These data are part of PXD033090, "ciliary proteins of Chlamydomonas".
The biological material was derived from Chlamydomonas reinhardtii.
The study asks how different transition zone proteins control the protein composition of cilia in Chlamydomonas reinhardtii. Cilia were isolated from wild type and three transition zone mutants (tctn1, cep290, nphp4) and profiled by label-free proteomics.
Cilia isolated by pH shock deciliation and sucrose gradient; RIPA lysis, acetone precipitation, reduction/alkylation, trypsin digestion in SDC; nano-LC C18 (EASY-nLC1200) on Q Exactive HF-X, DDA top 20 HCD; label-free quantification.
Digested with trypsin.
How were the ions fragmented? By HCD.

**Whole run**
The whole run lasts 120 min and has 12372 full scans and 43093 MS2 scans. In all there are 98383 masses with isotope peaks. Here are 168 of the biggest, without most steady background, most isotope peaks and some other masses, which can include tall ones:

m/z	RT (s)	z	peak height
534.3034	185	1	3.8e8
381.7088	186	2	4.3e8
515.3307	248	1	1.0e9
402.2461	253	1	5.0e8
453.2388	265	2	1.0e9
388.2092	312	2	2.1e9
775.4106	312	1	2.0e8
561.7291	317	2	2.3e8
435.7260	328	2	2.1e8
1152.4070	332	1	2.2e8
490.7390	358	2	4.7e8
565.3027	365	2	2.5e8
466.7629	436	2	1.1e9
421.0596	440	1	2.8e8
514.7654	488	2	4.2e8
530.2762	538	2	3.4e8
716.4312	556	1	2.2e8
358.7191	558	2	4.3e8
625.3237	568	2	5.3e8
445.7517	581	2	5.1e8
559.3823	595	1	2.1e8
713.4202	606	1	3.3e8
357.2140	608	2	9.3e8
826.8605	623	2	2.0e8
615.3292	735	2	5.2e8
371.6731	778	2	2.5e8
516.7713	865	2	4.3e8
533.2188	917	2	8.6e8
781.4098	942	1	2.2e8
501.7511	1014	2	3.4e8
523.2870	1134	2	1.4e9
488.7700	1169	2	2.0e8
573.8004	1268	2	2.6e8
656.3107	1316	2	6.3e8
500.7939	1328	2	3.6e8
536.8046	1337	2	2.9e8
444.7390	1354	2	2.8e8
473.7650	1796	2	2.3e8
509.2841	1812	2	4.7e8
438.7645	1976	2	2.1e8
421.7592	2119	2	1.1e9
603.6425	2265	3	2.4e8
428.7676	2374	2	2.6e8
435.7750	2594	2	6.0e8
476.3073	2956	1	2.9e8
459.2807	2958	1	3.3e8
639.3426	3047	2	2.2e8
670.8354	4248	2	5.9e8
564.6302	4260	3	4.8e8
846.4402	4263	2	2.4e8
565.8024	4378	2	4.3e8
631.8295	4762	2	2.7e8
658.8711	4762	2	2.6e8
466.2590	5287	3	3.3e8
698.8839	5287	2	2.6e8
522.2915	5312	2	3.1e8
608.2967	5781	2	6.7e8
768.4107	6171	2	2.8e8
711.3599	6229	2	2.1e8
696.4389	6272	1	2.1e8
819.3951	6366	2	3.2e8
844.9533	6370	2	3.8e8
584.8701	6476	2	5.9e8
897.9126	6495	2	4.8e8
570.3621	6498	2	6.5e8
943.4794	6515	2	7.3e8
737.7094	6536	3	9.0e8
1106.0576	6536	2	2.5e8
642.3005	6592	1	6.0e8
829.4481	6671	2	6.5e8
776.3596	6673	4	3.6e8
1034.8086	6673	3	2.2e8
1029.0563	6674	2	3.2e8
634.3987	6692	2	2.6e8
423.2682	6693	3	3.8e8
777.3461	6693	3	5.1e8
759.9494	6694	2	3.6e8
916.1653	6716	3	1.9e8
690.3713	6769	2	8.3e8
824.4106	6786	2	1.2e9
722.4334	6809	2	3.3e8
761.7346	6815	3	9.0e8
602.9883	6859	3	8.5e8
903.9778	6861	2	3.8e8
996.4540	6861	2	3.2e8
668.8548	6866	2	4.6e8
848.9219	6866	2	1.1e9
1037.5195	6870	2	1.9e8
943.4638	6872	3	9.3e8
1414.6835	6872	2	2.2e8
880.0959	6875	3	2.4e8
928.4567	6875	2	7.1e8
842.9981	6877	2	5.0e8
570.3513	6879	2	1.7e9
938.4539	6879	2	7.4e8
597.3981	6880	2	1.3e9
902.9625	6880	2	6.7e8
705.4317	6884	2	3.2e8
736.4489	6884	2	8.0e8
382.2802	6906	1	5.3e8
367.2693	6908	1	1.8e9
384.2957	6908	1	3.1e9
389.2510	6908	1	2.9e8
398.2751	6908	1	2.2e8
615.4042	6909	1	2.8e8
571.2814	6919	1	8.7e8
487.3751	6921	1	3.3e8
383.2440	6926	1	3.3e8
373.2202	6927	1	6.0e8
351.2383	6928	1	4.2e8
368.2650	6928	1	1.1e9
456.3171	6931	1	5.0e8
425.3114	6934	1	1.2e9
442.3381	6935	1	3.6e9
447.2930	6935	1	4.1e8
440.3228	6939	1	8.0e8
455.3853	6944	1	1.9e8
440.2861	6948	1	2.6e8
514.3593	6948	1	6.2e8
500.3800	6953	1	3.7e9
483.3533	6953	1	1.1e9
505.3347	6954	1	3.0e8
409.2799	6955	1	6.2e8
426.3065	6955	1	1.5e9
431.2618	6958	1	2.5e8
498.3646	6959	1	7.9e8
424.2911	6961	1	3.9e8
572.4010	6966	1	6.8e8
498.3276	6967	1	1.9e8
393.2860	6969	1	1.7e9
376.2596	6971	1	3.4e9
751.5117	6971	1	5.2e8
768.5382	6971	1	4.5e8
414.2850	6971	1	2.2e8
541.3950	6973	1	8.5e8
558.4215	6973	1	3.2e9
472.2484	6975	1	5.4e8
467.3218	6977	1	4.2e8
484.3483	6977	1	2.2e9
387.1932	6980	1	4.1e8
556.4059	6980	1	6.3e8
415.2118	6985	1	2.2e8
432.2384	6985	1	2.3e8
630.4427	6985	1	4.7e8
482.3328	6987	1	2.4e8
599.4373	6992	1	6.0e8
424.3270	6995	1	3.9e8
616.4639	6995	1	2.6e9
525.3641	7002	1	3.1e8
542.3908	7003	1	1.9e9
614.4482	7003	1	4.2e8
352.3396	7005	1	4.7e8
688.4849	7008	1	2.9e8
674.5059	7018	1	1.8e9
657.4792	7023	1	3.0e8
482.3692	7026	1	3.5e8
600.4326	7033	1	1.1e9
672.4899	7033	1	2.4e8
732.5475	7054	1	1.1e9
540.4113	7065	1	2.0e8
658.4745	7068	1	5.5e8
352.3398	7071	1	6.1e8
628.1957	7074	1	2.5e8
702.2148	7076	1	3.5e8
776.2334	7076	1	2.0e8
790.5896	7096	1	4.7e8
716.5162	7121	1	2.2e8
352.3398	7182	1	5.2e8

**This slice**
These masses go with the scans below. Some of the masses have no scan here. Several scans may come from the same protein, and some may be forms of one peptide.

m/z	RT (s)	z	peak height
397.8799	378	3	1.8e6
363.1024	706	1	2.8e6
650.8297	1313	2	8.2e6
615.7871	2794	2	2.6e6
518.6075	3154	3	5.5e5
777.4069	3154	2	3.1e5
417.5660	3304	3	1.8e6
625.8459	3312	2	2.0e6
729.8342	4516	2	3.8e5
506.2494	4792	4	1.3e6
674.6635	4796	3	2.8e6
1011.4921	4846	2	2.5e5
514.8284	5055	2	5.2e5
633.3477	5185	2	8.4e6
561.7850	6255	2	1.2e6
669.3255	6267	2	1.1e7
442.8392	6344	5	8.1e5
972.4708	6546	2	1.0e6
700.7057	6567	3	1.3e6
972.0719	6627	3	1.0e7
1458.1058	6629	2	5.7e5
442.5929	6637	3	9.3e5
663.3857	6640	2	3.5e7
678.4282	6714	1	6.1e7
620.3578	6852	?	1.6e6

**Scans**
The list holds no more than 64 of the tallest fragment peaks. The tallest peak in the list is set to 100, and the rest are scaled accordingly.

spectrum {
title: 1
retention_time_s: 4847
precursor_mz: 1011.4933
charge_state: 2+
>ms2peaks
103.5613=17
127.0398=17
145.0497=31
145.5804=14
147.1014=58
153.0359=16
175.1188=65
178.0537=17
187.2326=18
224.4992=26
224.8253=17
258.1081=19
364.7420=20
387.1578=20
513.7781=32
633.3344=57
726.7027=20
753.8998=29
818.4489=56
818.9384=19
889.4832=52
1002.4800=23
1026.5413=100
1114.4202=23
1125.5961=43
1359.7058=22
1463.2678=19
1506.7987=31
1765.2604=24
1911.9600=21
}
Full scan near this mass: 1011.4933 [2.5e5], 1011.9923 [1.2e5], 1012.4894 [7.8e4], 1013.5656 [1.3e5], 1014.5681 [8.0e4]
Candidate: EEAGEFYAVHAGKPFVDR
Conf.: 99%
Other possibilities: n/a
Protein: Nucleoside diphosphate kinase (CHLRE_12g558700v5, A8JGW5)
Peak assignments:
* 175.1188 = y1
* 258.1081 = int. EAG
* 387.1578 = b4
* 513.7781 = y9²⁺
* 633.3344 = y5
* 753.8998 = y13²⁺
* 818.4489 = y7
* 889.4832 = y8
* 1002.4800 = precursor-H2O²⁺
* 1026.5413 = y9
* 1125.5961 = y10
* 1359.7058 = y12
* 1506.7987 = y13

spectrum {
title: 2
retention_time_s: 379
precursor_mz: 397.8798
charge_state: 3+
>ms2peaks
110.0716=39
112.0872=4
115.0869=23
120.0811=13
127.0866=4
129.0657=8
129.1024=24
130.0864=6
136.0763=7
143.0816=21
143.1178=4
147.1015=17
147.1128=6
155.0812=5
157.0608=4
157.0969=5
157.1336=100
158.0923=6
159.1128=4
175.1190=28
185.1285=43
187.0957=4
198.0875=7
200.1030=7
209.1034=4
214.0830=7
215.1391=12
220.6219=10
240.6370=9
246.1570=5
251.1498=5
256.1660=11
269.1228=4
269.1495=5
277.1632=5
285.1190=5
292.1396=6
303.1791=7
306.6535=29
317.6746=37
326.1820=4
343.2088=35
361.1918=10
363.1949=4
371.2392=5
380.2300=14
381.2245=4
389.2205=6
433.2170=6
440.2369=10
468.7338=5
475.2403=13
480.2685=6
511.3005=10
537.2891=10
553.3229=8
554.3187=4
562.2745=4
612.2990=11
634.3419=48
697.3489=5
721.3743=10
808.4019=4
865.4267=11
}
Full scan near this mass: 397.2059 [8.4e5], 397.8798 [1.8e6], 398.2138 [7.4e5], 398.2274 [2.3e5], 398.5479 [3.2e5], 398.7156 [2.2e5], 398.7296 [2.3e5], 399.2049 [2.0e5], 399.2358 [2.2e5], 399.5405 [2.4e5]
Candidate: ALAAGSSPGHPAR
Conf.: 99%
Other possibilities: n/a
Protein: Cyclic nucleotide-binding domain-containing protein (CHLRE_16g674550v5, A0A2K3CVH6)
Peak assignments:
* 110.0716 = imm H
* 112.0872 = imm R-NH3
* 115.0869 = int. AA-CO
* 127.0866 = int. PG-CO
* 129.0657 = int. AG
* 143.0816 = int. AA
* 155.0812 = int. PG
* 157.1336 = a2
* 158.0923 = y1-NH3
* 175.1190 = y1
* 185.1285 = b2
* 200.1030 = int. AAG
* 240.6370 = y4²⁺
* 246.1570 = y2
* 256.1660 = b3
* 269.1495 = y5²⁺
* 292.1396 = int. PGH
* 317.6746 = y6²⁺
* 326.1820 = y3-NH3
* 343.2088 = y3
* 361.1918 = y7²⁺
* 433.2170 = y9²⁺
* 468.7338 = y10²⁺
* 480.2685 = y4
* 537.2891 = y5
* 634.3419 = y6
* 721.3743 = y7
* 808.4019 = y8
* 865.4267 = y9

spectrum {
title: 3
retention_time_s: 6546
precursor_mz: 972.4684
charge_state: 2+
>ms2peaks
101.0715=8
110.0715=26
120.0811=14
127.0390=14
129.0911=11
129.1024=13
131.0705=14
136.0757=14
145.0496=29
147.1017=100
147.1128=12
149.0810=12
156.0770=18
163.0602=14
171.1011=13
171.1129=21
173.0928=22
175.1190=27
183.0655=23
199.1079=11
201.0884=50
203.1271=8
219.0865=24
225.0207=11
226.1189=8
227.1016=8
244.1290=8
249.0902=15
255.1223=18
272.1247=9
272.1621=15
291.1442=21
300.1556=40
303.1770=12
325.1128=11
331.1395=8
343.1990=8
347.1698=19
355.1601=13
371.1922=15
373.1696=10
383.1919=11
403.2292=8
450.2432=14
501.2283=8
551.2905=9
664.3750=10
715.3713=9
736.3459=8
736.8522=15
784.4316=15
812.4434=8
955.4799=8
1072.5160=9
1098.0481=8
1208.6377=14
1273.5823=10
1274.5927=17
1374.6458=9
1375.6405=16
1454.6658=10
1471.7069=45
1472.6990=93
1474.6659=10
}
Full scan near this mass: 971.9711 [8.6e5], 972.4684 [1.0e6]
Candidate: AEVATPTSN(deam)C(cam)TFLTFQR
Conf.: 55%
Other possibilities: AEVATPTSNC(cam)TFLTFQR via the M+1 peak - 40%
The extra dalton could be deamidation or an isotope peak.
Protein: Cyclic nucleotide-binding domain-containing protein (CHLRE_16g674550v5, A0A2K3CVH6)
Peak assignments (first sequence):
* 101.0715 = imm Q
* 120.0811 = imm F
* 173.0928 = a2
* 175.1190 = y1
* 201.0884 = b2
* 272.1621 = a3
* 300.1556 = b3
* 303.1770 = y2
* 343.1990 = a4
* 371.1922 = b4
* 450.2432 = y3
* 551.2905 = y4
* 664.3750 = y5
* 736.8522 = y12²⁺
* 1072.5160 = y8
* 1274.5927 = y10
* 1375.6405 = y11
* 1454.6658 = y12-H2O
* 1472.6990 = y12

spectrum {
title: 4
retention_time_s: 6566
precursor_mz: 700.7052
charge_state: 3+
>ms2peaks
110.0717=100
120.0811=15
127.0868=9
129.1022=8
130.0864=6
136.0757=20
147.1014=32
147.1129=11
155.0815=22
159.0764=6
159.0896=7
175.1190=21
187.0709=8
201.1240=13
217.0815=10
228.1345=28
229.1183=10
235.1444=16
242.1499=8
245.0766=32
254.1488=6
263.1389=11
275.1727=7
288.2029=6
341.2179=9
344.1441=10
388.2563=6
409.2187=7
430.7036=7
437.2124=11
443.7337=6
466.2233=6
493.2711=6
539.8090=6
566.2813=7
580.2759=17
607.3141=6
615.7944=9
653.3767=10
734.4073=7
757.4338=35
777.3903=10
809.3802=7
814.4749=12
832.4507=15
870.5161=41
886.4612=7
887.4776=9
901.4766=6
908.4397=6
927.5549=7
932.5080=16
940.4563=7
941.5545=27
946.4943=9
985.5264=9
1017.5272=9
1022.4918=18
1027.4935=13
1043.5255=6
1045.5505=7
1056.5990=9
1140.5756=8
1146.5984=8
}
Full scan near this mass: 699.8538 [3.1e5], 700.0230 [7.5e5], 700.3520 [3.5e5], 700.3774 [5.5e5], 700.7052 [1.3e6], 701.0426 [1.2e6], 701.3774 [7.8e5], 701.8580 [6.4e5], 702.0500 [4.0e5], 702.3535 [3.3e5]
Candidate: DALHGLSDVNHALGGVQAGLR
Conf.: 99%
Other possibilities: n/a
Protein: TIR domain-containing protein (CHLRE_06g278186v5, A0A2K3DP27)
Peak assignments:
* 110.0717 = imm H
* 159.0764 = a2
* 175.1190 = y1
* 187.0709 = b2
* 201.1240 = int. LS
* 228.1345 = int. VQ
* 242.1499 = int. ALG
* 288.2029 = y2
* 409.2187 = a4
* 437.2124 = b4
* 539.8090 = y11²⁺
* 580.2759 = b11²⁺
* 607.3141 = b6
* 615.7944 = b12²⁺
* 757.4338 = y8
* 809.3802 = b8
* 832.4507 = y17²⁺
* 870.5161 = y9
* 908.4397 = b9
* 941.5545 = y10
* 1022.4918 = b10
Likely co-fragmented peptide: YRPPC(cam)LVVVASTNEQVLR (3+, m/z 701.05): b7 886.4612, y8 946.4943, b8 985.5264, y9 1017.5272

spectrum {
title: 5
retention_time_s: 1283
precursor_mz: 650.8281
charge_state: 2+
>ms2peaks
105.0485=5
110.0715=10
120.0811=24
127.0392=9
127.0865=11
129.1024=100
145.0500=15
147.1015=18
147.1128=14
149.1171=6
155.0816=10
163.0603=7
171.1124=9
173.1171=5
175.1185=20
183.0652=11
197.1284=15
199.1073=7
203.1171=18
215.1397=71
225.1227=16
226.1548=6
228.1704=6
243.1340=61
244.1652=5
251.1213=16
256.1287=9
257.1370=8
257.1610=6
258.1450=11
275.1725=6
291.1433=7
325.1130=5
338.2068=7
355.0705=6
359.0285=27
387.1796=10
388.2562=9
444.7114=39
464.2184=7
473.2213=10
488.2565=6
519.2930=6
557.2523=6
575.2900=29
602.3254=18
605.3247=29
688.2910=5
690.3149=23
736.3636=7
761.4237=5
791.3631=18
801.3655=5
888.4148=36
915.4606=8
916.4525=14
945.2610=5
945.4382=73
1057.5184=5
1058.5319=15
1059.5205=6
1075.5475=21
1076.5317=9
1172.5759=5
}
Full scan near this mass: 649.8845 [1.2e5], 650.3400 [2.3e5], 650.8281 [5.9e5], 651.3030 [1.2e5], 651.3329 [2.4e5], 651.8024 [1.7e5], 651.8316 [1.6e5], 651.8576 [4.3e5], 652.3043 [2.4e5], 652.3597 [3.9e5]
Candidate: ELIGPTDSNQAR
Conf.: 99%
Other possibilities: n/a
Protein: Nucleoside diphosphate kinase (CHLRE_12g558700v5, A8JGW5)
Peak assignments:
* 127.0865 = int. GP-CO
* 155.0816 = int. GP
* 171.1124 = int. IG
* 175.1185 = y1
* 199.1073 = int. PT
* 215.1397 = a2
* 225.1227 = b2-H2O
* 243.1340 = b2
* 256.1287 = int. GPT
* 338.2068 = b3-H2O
* 387.1796 = y7-H2O²⁺
* 444.7114 = y8²⁺
* 464.2184 = y9-H2O²⁺
* 473.2213 = y9²⁺
* 488.2565 = y4
* 575.2900 = y5
* 690.3149 = y6
* 791.3631 = y7
* 888.4148 = y8
* 945.4382 = y9

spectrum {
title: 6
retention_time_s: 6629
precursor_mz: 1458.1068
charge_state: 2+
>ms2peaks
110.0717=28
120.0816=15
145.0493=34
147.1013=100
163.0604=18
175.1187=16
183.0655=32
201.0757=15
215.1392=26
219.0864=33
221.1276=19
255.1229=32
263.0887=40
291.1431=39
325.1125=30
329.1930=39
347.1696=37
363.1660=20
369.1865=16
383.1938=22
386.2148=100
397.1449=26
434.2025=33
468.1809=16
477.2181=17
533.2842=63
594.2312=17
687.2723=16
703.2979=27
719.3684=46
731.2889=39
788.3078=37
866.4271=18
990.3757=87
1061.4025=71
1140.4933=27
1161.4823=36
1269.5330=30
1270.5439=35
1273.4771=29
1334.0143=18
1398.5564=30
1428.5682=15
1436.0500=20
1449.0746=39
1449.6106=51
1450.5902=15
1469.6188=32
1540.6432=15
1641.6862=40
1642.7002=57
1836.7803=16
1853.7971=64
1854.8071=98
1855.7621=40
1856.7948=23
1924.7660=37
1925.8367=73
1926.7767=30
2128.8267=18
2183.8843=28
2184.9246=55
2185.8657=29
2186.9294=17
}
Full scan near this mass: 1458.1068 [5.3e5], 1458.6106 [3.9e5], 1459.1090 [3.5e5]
Candidate: TFNAC(cam)HGSDAPDTAAEEC(cam)NFWFGPGR via the M+1 peak
Conf.: 99%
Other possibilities: n/a
Protein: Nucleoside diphosphate kinase (CHLRE_12g558700v5, A8JGW5)
Peak assignments:
* 110.0717 = imm H
* 120.0816 = imm F
* 175.1187 = y1
* 221.1276 = a2
* 329.1930 = y3
* 363.1660 = b3
* 369.1865 = y4-NH3
* 386.2148 = y4
* 397.1449 = int. HGSD
* 434.2025 = b4
* 533.2842 = y5
* 594.2312 = b5
* 703.2979 = a6
* 719.3684 = y6
* 731.2889 = b6
* 788.3078 = b7
* 866.4271 = y7
* 990.3757 = b9
* 1061.4025 = b10
* 1140.4933 = y9
* 1269.5330 = y10
* 1270.5439 = y10 M+1
* 1273.4771 = b12
* 1398.5564 = y25-NH3²⁺
* 1428.5682 = b14-NH3
* 1449.0746 = precursor-NH3²⁺
* 1469.6188 = y12
* 1540.6432 = y13
* 1641.6862 = y14
* 1642.7002 = y14 M+1
* 1836.7803 = y16-NH3
* 1853.7971 = y16
* 1854.8071 = y16 M+1
* 2183.8843 = y20

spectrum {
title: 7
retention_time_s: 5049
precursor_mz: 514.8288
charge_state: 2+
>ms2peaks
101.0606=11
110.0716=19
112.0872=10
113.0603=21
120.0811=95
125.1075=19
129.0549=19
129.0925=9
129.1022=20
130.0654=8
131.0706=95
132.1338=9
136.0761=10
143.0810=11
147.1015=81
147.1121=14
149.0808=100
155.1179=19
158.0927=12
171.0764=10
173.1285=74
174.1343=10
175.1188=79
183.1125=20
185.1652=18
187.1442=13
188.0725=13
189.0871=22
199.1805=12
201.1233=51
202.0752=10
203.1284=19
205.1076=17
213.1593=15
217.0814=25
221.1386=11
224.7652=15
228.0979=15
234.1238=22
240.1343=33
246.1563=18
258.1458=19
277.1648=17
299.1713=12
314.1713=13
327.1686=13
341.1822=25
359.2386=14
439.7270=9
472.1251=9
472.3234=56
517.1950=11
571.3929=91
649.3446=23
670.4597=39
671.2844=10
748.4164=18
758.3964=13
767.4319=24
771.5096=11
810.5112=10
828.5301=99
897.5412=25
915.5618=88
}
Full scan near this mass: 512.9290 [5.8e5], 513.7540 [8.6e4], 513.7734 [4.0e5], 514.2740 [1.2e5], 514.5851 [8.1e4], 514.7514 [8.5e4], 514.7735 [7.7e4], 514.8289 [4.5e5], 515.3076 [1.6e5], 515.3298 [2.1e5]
Candidate: LSGTVVLLAR
Conf.: 99%
Other possibilities: n/a
Protein: TIR domain-containing protein (CHLRE_06g278186v5, A0A2K3DP27)
Peak assignments:
* 112.0872 = imm R-NH3
* 158.0927 = y1-NH3
* 173.1285 = a2
* 175.1188 = y1
* 183.1125 = b2-H2O
* 185.1652 = int. VL-CO
* 201.1233 = b2
* 213.1593 = int. VL
* 240.1343 = b3-H2O
* 246.1563 = y2
* 258.1458 = b3
* 341.1822 = b4-H2O
* 359.2386 = y3
* 472.3234 = y4
* 571.3929 = y5
* 670.4597 = y6
* 771.5096 = y7
* 828.5301 = y8
* 915.5618 = y9

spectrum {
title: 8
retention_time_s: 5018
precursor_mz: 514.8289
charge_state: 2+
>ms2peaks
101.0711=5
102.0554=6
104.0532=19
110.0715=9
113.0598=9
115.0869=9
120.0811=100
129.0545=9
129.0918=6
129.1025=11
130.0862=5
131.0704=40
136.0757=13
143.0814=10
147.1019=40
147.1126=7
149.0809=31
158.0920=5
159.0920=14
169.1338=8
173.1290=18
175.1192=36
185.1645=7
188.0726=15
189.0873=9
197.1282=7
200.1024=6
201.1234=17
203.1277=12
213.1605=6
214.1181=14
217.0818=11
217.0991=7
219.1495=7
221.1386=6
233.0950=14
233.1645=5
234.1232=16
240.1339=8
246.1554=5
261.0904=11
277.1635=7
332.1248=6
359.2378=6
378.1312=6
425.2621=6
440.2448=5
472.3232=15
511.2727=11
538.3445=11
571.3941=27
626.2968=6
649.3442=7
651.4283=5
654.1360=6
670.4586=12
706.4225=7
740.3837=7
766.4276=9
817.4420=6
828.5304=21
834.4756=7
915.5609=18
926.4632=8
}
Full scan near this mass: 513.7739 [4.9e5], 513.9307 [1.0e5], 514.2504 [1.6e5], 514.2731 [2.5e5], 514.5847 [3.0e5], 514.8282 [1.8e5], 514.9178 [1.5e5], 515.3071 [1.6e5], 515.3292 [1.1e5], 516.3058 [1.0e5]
Same precursor as scan 7. Recurring here: that scan's y1, y2, y3, y4, y5, y6, y8 and y9.
Candidate: LSGTVVLLAR
Conf.: 99%
Other possibilities: n/a
Protein: TIR domain-containing protein (CHLRE_06g278186v5, A0A2K3DP27)
Peak assignments:
* 158.0920 = y1-NH3
* 173.1290 = a2
* 175.1192 = y1
* 201.1234 = b2
* 240.1339 = b3-H2O
* 246.1554 = y2
* 359.2378 = y3
* 440.2448 = b5-H2O
* 472.3232 = y4
* 571.3941 = y5
* 670.4586 = y6
* 828.5304 = y8
* 915.5609 = y9

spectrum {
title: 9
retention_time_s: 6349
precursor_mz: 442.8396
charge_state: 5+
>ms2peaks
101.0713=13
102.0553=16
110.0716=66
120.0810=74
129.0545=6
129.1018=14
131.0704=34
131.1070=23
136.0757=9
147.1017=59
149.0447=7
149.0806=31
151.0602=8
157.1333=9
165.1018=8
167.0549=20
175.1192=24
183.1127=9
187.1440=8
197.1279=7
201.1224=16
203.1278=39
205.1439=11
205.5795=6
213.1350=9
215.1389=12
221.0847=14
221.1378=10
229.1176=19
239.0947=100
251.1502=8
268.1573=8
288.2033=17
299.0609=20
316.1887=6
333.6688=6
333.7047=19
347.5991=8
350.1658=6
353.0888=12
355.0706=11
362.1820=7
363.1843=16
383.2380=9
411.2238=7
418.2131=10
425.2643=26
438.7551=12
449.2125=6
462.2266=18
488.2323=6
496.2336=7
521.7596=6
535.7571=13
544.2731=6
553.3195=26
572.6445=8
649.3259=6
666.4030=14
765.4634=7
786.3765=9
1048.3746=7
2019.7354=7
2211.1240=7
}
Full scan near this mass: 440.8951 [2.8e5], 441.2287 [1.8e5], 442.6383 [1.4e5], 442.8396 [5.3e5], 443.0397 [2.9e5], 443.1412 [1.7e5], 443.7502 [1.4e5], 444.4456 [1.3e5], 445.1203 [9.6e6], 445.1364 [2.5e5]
Candidate: ELHSSLHHFQVEVLQHLR via the M+1 peak
Conf.: 90%
Other possibilities: n/a
Protein: TIR domain-containing protein (CHLRE_06g278186v5, A0A2K3DP27)
Peak assignments:
* 101.0713 = imm Q
* 102.0553 = a1
* 110.0716 = imm H
* 120.0810 = imm F
* 175.1192 = y1
* 213.1350 = y3²⁺
* 215.1389 = a2
* 288.2033 = y2
* 333.7047 = y5²⁺
* 362.1820 = b3-H2O
* 383.2380 = y6²⁺
* 425.2643 = y3
* 438.7551 = y7-H2O²⁺
* 449.2125 = b4-H2O
* 462.2266 = b8-H2O²⁺
* 535.7571 = b9-H2O²⁺
* 553.3195 = y4
* 649.3259 = b6-H2O
* 666.4030 = y5
* 765.4634 = y6
* 786.3765 = b7-H2O

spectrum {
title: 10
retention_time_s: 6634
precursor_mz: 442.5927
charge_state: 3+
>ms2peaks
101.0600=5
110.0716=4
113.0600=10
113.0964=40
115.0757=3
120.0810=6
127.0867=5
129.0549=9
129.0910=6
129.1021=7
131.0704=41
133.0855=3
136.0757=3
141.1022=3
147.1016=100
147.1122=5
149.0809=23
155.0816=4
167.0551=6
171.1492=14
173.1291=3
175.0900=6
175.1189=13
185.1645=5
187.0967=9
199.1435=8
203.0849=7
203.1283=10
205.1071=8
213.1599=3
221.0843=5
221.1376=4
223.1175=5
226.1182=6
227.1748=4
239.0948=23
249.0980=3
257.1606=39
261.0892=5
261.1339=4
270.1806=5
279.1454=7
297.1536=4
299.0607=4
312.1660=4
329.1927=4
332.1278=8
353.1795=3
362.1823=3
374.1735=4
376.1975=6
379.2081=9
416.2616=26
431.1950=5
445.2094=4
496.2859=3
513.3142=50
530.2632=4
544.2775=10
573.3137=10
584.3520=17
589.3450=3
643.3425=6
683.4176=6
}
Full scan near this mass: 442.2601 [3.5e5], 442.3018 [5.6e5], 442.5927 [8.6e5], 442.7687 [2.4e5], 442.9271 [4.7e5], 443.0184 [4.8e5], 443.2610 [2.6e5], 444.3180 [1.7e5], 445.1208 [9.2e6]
Candidate: VVAMELVAPGAIR
Conf.: 99%
Other possibilities: n/a
Protein: Nucleoside diphosphate kinase (CHLRE_12g558700v5, A8JGW5)
Peak assignments:
* 171.1492 = a2
* 175.1189 = y1
* 199.1435 = b2
* 226.1182 = int. APG
* 257.1606 = y5²⁺
* 270.1806 = b3
* 297.1536 = int. APGA
* 332.1278 = int. AME
* 374.1735 = int. MEL
* 416.2616 = y4
* 431.1950 = int. VAME
* 445.2094 = int. AMEL
* 496.2859 = y5-NH3
* 513.3142 = y5
* 530.2632 = b5
* 584.3520 = y6
* 643.3425 = b6
* 683.4176 = y7

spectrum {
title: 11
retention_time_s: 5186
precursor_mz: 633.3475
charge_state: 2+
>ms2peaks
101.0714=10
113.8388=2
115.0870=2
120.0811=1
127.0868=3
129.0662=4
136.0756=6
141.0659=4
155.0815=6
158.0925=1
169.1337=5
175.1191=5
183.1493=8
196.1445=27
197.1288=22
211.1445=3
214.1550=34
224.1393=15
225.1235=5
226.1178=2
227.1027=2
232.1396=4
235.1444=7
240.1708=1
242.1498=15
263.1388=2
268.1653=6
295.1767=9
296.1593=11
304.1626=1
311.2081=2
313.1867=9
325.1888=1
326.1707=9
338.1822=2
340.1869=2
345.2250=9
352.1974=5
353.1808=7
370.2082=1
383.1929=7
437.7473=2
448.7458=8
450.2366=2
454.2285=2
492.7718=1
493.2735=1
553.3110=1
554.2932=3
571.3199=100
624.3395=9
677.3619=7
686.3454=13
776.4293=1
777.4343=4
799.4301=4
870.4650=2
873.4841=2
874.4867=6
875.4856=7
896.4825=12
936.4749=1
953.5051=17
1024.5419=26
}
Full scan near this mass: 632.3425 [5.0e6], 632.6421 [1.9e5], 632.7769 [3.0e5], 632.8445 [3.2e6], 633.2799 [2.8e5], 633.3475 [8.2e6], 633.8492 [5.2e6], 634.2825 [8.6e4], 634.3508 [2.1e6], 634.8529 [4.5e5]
Candidate: QLAGPLDPELGR
Conf.: 99%
Other possibilities: n/a
Protein: Nucleoside diphosphate kinase (CHLRE_12g558700v5, A8JGW5)
Peak assignments:
* 101.0714 = a1
* 127.0868 = int. GP-CO
* 129.0662 = int. AG
* 155.0815 = int. GP
* 158.0925 = y1-NH3
* 175.1191 = y1
* 183.1493 = int. PL-CO
* 211.1445 = int. PL
* 214.1550 = a2
* 224.1393 = b2-H2O
* 225.1235 = b2-NH3
* 226.1178 = int. AGP
* 227.1027 = int. PE
* 232.1396 = y2
* 242.1498 = b2
* 268.1653 = int. GPL
* 295.1767 = b3-H2O
* 296.1593 = b3-NH3
* 313.1867 = b3
* 326.1707 = int. PLD
* 340.1869 = int. PEL
* 345.2250 = y3
* 352.1974 = b4-H2O
* 353.1808 = b4-NH3
* 370.2082 = b4
* 383.1929 = int. GPLD
* 448.7458 = y8²⁺
* 450.2366 = b5-NH3
* 553.3110 = y5-H2O
* 554.2932 = y5-NH3
* 571.3199 = y5
* 624.3395 = precursor-H2O²⁺
* 677.3619 = b7-H2O
* 686.3454 = y6
* 799.4301 = y7
* 896.4825 = y8
* 936.4749 = y9-NH3
* 953.5051 = y9
* 1024.5419 = y10

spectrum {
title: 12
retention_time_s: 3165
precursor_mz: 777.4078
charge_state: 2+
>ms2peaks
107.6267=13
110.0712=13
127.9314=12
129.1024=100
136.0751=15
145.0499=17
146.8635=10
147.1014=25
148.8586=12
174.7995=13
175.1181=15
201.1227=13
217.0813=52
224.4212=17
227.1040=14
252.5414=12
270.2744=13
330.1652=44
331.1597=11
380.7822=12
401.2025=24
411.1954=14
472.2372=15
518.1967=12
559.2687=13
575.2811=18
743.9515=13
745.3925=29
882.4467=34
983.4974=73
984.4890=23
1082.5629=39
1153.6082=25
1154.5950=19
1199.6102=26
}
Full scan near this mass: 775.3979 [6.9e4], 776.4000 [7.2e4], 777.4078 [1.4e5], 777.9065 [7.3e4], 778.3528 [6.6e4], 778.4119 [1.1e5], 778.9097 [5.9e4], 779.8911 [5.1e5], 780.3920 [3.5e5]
Candidate: SELAAVTHAVQQGSR
Conf.: 99%
Other possibilities: n/a
Protein: TIR domain-containing protein (CHLRE_06g278186v5, A0A2K3DP27)
Peak assignments:
* 110.0712 = imm H
* 175.1181 = y1
* 201.1227 = int. VT
* 217.0813 = b2
* 330.1652 = b3
* 401.2025 = b4
* 472.2372 = b5
* 575.2811 = y5
* 745.3925 = y7
* 882.4467 = y8
* 983.4974 = y9
* 1082.5629 = y10
* 1153.6082 = y11

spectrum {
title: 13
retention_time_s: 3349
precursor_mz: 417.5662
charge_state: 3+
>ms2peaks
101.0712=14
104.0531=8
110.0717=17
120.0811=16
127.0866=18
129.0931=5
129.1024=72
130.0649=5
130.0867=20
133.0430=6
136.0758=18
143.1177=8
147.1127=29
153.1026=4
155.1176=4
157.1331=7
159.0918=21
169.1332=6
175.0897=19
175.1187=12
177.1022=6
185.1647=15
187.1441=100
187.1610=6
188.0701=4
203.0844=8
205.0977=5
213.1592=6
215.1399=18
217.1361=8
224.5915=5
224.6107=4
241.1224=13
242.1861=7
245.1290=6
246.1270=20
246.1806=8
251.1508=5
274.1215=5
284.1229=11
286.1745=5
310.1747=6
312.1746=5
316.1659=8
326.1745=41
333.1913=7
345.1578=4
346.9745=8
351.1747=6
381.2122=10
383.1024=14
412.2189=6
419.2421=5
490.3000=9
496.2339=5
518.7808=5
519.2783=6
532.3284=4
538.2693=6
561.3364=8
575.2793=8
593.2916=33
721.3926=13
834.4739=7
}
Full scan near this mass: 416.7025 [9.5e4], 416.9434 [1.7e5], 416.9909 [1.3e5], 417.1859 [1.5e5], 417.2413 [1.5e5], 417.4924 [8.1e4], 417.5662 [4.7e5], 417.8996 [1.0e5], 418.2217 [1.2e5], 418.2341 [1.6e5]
Candidate: TLAMIKPDAYK
Conf.: 99%
Other possibilities: n/a
Protein: Nucleoside diphosphate kinase (CHLRE_12g558700v5, A8JGW5)
Peak assignments:
* 104.0531 = imm M
* 129.1024 = y1-H2O
* 130.0867 = y1-NH3
* 136.0758 = imm Y
* 147.1127 = y1
* 187.1441 = a2
* 215.1399 = b2
* 284.1229 = int. PDA
* 286.1745 = b3
* 310.1747 = y2
* 316.1659 = int. LAM
* 381.2122 = y3
* 412.2189 = int. KPDA
* 496.2339 = y4
* 518.7808 = y9²⁺
* 519.2783 = y9²⁺ M+1
* 575.2793 = y5-H2O
* 593.2916 = y5
* 721.3926 = y6
* 834.4739 = y7

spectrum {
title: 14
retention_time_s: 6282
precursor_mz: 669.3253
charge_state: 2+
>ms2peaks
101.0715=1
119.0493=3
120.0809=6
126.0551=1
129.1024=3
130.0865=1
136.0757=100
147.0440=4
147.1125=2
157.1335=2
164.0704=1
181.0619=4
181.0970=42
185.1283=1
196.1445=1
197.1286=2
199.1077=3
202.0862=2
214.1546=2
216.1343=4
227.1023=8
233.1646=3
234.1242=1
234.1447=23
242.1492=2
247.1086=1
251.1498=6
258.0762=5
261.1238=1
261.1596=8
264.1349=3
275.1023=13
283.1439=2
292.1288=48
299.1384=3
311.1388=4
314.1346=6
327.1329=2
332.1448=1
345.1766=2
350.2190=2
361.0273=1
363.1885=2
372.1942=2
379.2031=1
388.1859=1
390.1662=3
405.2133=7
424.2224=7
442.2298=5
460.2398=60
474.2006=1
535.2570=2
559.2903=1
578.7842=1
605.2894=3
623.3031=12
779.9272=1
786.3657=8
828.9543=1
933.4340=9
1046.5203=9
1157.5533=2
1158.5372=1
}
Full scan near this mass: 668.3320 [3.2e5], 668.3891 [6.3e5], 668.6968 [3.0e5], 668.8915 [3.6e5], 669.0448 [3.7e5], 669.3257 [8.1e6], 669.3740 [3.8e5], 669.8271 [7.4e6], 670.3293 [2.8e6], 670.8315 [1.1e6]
Candidate: YQLFYYPESK
Conf.: 99%
Other possibilities: n/a
Protein: Nucleoside diphosphate kinase (CHLRE_12g558700v5, A8JGW5)
Peak assignments:
* 101.0715 = imm Q
* 120.0809 = imm F
* 129.1024 = y1-H2O
* 130.0865 = y1-NH3
* 136.0757 = imm Y
* 147.1125 = y1
* 199.1077 = int. PE-CO
* 214.1546 = int. QL-CO
* 216.1343 = y2-H2O
* 227.1023 = int. PE
* 233.1646 = int. LF-CO
* 234.1447 = y2
* 242.1492 = int. QL
* 261.1238 = int. YP
* 261.1596 = int. LF
* 264.1349 = a2
* 275.1023 = b2-NH3
* 283.1439 = int. FY-CO
* 292.1288 = b2
* 299.1384 = int. YY-CO
* 311.1388 = int. FY
* 314.1346 = int. PES
* 327.1329 = int. YY
* 345.1766 = y3-H2O
* 363.1885 = y3
* 388.1859 = b3-NH3
* 390.1662 = int. YPE
* 405.2133 = b3
* 424.2224 = int. LFY
* 442.2298 = y4-H2O
* 460.2398 = y4
* 474.2006 = int. FYY
* 535.2570 = b4-NH3
* 578.7842 = y9-H2O²⁺
* 605.2894 = y5-H2O
* 623.3031 = y5
* 786.3657 = y6
* 933.4340 = y7
* 1046.5203 = y8
* 1157.5533 = y9-NH3

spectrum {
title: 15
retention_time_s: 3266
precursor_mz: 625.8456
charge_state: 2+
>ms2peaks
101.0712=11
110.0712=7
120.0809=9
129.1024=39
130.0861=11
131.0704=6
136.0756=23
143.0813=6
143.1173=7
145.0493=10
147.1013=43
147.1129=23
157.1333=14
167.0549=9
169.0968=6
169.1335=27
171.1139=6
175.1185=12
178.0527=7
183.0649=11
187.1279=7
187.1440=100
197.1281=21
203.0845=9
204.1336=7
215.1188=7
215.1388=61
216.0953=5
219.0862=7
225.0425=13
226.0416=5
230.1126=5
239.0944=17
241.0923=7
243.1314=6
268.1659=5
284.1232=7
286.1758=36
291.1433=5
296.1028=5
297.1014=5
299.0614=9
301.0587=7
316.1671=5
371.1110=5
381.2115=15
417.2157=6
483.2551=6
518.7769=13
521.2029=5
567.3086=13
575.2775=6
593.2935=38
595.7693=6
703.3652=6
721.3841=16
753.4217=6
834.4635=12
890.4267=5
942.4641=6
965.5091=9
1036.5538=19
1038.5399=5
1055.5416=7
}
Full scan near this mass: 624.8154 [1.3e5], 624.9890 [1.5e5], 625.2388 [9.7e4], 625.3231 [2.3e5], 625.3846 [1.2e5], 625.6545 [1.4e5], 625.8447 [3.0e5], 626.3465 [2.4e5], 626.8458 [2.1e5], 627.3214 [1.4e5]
The same neutral mass as scan 13, in a different charge state. Recurring here: scan 13's b2, b3, y1, y3, y5, y6, y7 and y9²⁺.
Candidate: TLAMIKPDAYK
Conf.: 99%
Other possibilities: n/a
Protein: Nucleoside diphosphate kinase (CHLRE_12g558700v5, A8JGW5)
Peak assignments:
* 129.1024 = y1-H2O
* 130.0861 = y1-NH3
* 136.0756 = imm Y
* 147.1129 = y1
* 187.1440 = a2
* 197.1281 = b2-H2O
* 203.0845 = int. AM
* 215.1388 = b2
* 268.1659 = b3-H2O
* 284.1232 = int. PDA
* 286.1758 = b3
* 316.1671 = int. LAM
* 381.2115 = y3
* 417.2157 = b4
* 483.2551 = y8²⁺
* 518.7769 = y9²⁺
* 575.2775 = y5-H2O
* 593.2935 = y5
* 703.3652 = y6-H2O
* 721.3841 = y6
* 834.4635 = y7
* 965.5091 = y8
* 1036.5538 = y9

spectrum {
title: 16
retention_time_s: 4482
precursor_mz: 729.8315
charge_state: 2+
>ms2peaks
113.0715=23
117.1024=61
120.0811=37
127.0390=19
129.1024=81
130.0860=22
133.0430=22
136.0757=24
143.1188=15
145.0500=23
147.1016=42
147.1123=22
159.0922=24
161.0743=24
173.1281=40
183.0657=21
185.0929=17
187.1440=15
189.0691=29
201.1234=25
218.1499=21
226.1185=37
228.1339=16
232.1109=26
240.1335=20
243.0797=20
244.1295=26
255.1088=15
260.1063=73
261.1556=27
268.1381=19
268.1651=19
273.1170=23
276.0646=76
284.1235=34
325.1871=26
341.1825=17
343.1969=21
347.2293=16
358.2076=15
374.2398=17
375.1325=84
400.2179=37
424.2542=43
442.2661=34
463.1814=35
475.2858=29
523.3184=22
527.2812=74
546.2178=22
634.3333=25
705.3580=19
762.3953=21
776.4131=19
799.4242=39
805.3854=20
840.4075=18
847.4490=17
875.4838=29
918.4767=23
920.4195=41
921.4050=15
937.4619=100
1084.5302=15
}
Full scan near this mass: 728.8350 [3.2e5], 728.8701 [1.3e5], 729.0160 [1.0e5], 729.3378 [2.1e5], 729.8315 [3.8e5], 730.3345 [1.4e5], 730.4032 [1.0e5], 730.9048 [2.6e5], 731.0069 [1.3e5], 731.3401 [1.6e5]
Candidate: VC(cam)DFPSYDTINK
Conf.: 99%
Other possibilities: n/a
Protein: TIR domain-containing protein (CHLRE_06g278186v5, A0A2K3DP27)
Peak assignments:
* 120.0811 = imm F
* 129.1024 = y1-H2O
* 130.0860 = y1-NH3
* 133.0430 = imm C(cam)
* 136.0757 = imm Y
* 147.1123 = y1
* 232.1109 = a2
* 244.1295 = y2-NH3
* 260.1063 = b2
* 261.1556 = y2
* 374.2398 = y3
* 375.1325 = b3
* 463.1814 = int. PSYD
* 475.2858 = y4
* 840.4075 = y7
* 937.4619 = y8
* 1084.5302 = y9

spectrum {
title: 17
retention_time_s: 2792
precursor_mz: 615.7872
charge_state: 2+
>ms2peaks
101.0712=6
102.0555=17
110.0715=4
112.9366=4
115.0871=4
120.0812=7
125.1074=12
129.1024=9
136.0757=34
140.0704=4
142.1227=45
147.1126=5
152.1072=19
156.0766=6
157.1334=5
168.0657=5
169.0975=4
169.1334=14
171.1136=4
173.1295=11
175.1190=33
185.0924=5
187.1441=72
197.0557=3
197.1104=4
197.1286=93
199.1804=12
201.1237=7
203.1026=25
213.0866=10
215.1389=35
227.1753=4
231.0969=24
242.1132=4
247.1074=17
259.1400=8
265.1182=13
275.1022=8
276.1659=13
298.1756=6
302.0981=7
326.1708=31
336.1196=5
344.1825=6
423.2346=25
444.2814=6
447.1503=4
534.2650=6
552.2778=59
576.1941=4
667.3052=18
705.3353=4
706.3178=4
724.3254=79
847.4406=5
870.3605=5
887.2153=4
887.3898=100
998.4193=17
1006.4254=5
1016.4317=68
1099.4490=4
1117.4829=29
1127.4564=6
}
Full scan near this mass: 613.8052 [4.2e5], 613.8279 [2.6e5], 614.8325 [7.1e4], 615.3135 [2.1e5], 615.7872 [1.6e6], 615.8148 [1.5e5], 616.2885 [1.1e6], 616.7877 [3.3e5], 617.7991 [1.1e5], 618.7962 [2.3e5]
Candidate: LTEYGDEFTR
Conf.: 99%
Other possibilities: n/a
Protein: Nucleoside diphosphate kinase (CHLRE_12g558700v5, A8JGW5)
Peak assignments:
* 102.0555 = imm E
* 120.0812 = imm F
* 136.0757 = imm Y
* 175.1190 = y1
* 187.1441 = a2
* 197.1286 = b2-H2O
* 203.1026 = int. TE-CO
* 213.0866 = int. TE-H2O
* 215.1389 = b2
* 231.0969 = int. TE
* 259.1400 = y2-NH3
* 276.1659 = y2
* 302.0981 = int. GDE
* 326.1708 = b3-H2O
* 336.1196 = int. YGD
* 344.1825 = b3
* 423.2346 = y3
* 534.2650 = y4-H2O
* 552.2778 = y4
* 667.3052 = y5
* 706.3178 = y6-H2O
* 724.3254 = y6
* 870.3605 = y7-NH3
* 887.3898 = y7
* 998.4193 = y8-H2O
* 1016.4317 = y8
* 1117.4829 = y9

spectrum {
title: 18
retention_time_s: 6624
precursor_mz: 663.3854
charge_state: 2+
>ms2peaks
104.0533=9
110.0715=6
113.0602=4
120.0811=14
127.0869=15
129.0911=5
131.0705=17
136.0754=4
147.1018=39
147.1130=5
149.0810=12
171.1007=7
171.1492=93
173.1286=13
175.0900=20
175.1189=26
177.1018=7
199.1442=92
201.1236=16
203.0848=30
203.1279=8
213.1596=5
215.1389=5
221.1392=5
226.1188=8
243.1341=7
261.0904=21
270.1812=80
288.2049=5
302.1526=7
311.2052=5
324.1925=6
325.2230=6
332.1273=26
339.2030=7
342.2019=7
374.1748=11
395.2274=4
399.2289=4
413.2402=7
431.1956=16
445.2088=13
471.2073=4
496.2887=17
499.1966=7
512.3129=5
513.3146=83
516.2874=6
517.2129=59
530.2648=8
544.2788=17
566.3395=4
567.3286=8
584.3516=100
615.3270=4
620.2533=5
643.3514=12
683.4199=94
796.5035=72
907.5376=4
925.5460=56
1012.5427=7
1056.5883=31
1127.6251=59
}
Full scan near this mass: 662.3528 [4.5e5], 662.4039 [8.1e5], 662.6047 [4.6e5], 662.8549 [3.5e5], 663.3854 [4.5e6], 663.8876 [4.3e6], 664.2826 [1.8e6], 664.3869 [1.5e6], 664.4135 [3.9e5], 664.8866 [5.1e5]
The same neutral mass as scan 10, in a different charge state and at about the same time. Shared peaks include scan 10's b2, b3, b5, b6, y1, y5, y6 and y7.
Candidate: VVAMELVAPGAIR
Conf.: 99%
Other possibilities: n/a
Protein: Nucleoside diphosphate kinase (CHLRE_12g558700v5, A8JGW5)
Peak assignments:
* 104.0533 = imm M
* 171.1492 = a2
* 175.0900 = int. AM-CO
* 175.1189 = y1
* 199.1442 = b2
* 203.0848 = int. AM
* 213.1596 = int. LV
* 215.1389 = int. EL-CO
* 226.1188 = int. APG
* 243.1341 = int. EL
* 261.0904 = int. ME
* 270.1812 = b3
* 288.2049 = y2
* 302.1526 = int. VAM
* 324.1925 = int. ELV-H2O
* 332.1273 = int. AME
* 339.2030 = int. PGAI
* 342.2019 = int. ELV
* 374.1748 = int. MEL
* 413.2402 = int. ELVA
* 431.1956 = int. VAME
* 445.2088 = int. AMEL
* 496.2887 = y5-NH3
* 513.3146 = y5
* 530.2648 = b5
* 567.3286 = y6-NH3
* 584.3516 = y6
* 643.3514 = b6
* 683.4199 = y7
* 796.5035 = y8
* 907.5376 = y9-H2O
* 925.5460 = y9
* 1056.5883 = y10
* 1127.6251 = y11

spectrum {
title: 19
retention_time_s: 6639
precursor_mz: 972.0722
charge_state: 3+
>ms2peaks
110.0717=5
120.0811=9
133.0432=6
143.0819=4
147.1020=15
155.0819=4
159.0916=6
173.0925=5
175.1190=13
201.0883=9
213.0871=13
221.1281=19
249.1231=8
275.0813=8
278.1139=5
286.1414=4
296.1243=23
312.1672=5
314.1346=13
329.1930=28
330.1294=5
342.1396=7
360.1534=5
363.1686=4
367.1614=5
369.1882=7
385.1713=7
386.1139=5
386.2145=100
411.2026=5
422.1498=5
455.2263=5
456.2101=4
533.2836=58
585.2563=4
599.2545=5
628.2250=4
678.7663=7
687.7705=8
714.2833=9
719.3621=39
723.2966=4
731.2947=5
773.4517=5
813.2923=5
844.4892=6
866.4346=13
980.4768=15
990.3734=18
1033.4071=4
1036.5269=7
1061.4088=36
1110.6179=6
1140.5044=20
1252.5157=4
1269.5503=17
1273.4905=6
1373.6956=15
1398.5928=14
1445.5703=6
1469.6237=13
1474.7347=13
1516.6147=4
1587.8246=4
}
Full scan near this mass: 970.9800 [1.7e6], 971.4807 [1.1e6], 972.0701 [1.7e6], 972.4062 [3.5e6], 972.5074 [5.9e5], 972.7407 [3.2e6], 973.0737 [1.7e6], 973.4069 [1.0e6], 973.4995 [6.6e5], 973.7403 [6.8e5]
Candidate: TFNAC(cam)HGSDAPDTAAEEC(cam)NFWFGPGR
Conf.: 99%
Other possibilities: n/a
Protein: Nucleoside diphosphate kinase (CHLRE_12g558700v5, A8JGW5)
Peak assignments:
* 110.0717 = imm H
* 120.0811 = imm F
* 133.0432 = imm C(cam)
* 143.0819 = int. AA
* 155.0819 = int. GP
* 159.0916 = imm W
* 173.0925 = int. TA
* 175.1190 = y1
* 201.0883 = int. AE
* 213.0871 = int. PD
* 221.1281 = a2
* 249.1231 = b2
* 275.0813 = int. C(cam)N
* 296.1243 = int. PDT-H2O
* 312.1672 = y3-NH3
* 314.1346 = int. PDT
* 329.1930 = y3
* 330.1294 = int. AEE
* 363.1686 = b3
* 369.1882 = y4-NH3
* 385.1713 = int. APDT
* 386.2145 = y4
* 422.1498 = int. C(cam)NF
* 456.2101 = int. PDTAA
* 533.2836 = y5
* 678.7663 = b13-H2O²⁺
* 687.7705 = b13²⁺
* 714.2833 = b14-H2O²⁺
* 719.3621 = y6
* 723.2966 = b14²⁺
* 731.2947 = b6
* 866.4346 = y7
* 980.4768 = y8
* 990.3734 = b9
* 1061.4088 = b10
* 1140.5044 = y9
* 1252.5157 = y10-NH3
* 1269.5503 = y10
* 1273.4905 = b12
* 1398.5928 = y11
* 1445.5703 = b14
* 1469.6237 = y12
* 1516.6147 = b15

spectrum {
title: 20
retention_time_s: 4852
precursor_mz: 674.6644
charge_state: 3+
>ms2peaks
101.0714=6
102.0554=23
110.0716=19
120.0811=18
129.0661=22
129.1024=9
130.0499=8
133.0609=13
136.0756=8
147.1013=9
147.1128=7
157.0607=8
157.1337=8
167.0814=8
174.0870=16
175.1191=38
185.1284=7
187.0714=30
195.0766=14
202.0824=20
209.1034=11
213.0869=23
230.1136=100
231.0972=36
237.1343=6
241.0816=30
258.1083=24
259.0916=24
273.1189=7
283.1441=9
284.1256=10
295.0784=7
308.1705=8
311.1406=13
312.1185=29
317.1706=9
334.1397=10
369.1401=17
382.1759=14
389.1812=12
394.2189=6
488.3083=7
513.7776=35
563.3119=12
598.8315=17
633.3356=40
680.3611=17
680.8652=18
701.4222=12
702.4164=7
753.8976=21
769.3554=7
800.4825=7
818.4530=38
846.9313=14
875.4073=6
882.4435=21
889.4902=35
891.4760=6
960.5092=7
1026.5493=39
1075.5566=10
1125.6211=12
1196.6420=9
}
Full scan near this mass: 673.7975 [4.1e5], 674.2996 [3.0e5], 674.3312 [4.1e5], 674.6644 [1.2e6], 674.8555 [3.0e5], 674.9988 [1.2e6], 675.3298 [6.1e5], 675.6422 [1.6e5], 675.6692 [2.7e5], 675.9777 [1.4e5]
The same neutral mass as scan 1, in a different charge state and at about the same time. Recurring here: scan 1's y1, y5, y7, y8, y9, y9²⁺, y10 and y13²⁺.
Candidate: EEAGEFYAVHAGKPFVDR
Conf.: 99%
Other possibilities: n/a
Protein: Nucleoside diphosphate kinase (CHLRE_12g558700v5, A8JGW5)
Peak assignments:
* 101.0714 = int. AG-CO
* 102.0554 = a1
* 110.0716 = imm H
* 120.0811 = imm F
* 129.0661 = int. AG
* 136.0756 = imm Y
* 175.1191 = y1
* 187.0714 = int. GE
* 209.1034 = int. HA
* 231.0972 = a2
* 237.1343 = int. VH
* 241.0816 = b2-H2O
* 258.1083 = int. EAG
* 259.0916 = b2
* 273.1189 = y2-NH3
* 283.1441 = int. FY-CO
* 308.1705 = int. AVH
* 311.1406 = int. FY
* 312.1185 = b3-H2O
* 317.1706 = y5²⁺
* 334.1397 = int. GEF
* 369.1401 = b4-H2O
* 382.1759 = int. FYA
* 394.2189 = int. HAGK
* 513.7776 = y9²⁺
* 563.3119 = y10²⁺
* 598.8315 = y11²⁺
* 633.3356 = y5
* 680.3611 = y12²⁺
* 680.8652 = y12²⁺ M+1
* 753.8976 = y13²⁺
* 818.4530 = y7
* 846.9313 = y15²⁺
* 882.4435 = y16²⁺
* 889.4902 = y8
* 1026.5493 = y9
* 1125.6211 = y10

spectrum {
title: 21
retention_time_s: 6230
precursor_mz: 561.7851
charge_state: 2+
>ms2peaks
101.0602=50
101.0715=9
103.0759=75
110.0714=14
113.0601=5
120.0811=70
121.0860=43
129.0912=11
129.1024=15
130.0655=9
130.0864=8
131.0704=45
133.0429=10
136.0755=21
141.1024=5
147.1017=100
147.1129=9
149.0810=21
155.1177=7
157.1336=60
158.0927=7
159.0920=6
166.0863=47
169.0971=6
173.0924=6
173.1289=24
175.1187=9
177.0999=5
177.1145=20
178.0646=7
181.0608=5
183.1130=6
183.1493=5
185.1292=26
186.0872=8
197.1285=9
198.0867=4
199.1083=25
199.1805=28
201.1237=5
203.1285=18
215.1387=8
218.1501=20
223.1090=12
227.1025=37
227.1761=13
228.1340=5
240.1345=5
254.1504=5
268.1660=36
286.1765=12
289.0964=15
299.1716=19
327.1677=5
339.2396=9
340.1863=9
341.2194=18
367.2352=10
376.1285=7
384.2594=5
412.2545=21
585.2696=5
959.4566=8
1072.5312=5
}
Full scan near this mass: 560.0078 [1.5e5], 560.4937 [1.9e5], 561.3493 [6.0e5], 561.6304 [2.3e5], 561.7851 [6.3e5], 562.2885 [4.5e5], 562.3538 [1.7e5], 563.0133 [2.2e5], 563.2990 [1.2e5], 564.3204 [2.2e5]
Candidate: IINAIC(cam)QSGF
Conf.: 70%
Other possibilities: something else - 30%
Protein: Nucleoside diphosphate kinase (CHLRE_12g558700v5, A8JGW5), if the peptide is right
Peak assignments:
* 101.0715 = imm Q
* 120.0811 = imm F
* 133.0429 = imm C(cam)
* 166.0863 = y1
* 199.1805 = a2
* 223.1090 = y2
* 227.1761 = b2
* 341.2194 = b3
* 384.2594 = a4
* 412.2545 = b4

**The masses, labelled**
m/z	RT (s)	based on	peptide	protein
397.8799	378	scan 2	ALAAGSSPGHPAR	Cyclic nucleotide-binding domain-containing protein (A0A2K3CVH6)
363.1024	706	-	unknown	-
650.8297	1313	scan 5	ELIGPTDSNQAR	Nucleoside diphosphate kinase (A8JGW5)
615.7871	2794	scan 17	LTEYGDEFTR	Nucleoside diphosphate kinase (A8JGW5)
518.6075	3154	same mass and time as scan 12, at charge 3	SELAAVTHAVQQGSR	TIR domain-containing protein (A0A2K3DP27)
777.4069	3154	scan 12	SELAAVTHAVQQGSR	TIR domain-containing protein (A0A2K3DP27)
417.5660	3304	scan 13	TLAMIKPDAYK	Nucleoside diphosphate kinase (A8JGW5)
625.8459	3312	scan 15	TLAMIKPDAYK	Nucleoside diphosphate kinase (A8JGW5)
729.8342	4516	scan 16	VC(cam)DFPSYDTINK	TIR domain-containing protein (A0A2K3DP27)
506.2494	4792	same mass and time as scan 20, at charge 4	EEAGEFYAVHAGKPFVDR	Nucleoside diphosphate kinase (A8JGW5)
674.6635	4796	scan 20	EEAGEFYAVHAGKPFVDR	Nucleoside diphosphate kinase (A8JGW5)
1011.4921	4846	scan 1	EEAGEFYAVHAGKPFVDR	Nucleoside diphosphate kinase (A8JGW5)
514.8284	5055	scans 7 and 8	LSGTVVLLAR	TIR domain-containing protein (A0A2K3DP27)
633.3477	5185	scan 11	QLAGPLDPELGR	Nucleoside diphosphate kinase (A8JGW5)
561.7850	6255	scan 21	IINAIC(cam)QSGF (uncertain)	Nucleoside diphosphate kinase (A8JGW5), if the peptide is right
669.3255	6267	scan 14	YQLFYYPESK	Nucleoside diphosphate kinase (A8JGW5)
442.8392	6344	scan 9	ELHSSLHHFQVEVLQHLR via the M+1 peak	TIR domain-containing protein (A0A2K3DP27)
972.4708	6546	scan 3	AEVATPTSN(deam)C(cam)TFLTFQR (uncertain)	Cyclic nucleotide-binding domain-containing protein (A0A2K3CVH6)
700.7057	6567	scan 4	DALHGLSDVNHALGGVQAGLR	TIR domain-containing protein (A0A2K3DP27)
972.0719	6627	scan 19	TFNAC(cam)HGSDAPDTAAEEC(cam)NFWFGPGR	Nucleoside diphosphate kinase (A8JGW5)
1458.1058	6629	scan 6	TFNAC(cam)HGSDAPDTAAEEC(cam)NFWFGPGR via the M+1 peak	Nucleoside diphosphate kinase (A8JGW5)
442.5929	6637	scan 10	VVAMELVAPGAIR	Nucleoside diphosphate kinase (A8JGW5)
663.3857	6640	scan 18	VVAMELVAPGAIR	Nucleoside diphosphate kinase (A8JGW5)
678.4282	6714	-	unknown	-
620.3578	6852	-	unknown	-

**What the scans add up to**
- Scans 1, 5, 6, 10, 11, 13, 14, 15, 17, 18, 19 and 20: 8 peptides of Nucleoside diphosphate kinase (CHLRE_12g558700v5, A8JGW5). These scans cover residues 24-33, 75-84, 94-104, 131-148, 158-170, 174-185, 201-226 and 325-336 of its 380 residues. Scan 21 may belong here too.
- Scans 2 and 3: 2 peptides of Cyclic nucleotide-binding domain-containing protein (CHLRE_16g674550v5, A0A2K3CVH6). These scans cover residues 444-460 and 1092-1104 of its 1141 residues.
- Scans 4, 7, 8, 9, 12 and 16: 5 peptides of TIR domain-containing protein (CHLRE_06g278186v5, A0A2K3DP27). These scans cover residues 47-56, 556-567, 777-794 and 809-844 of its 937 residues.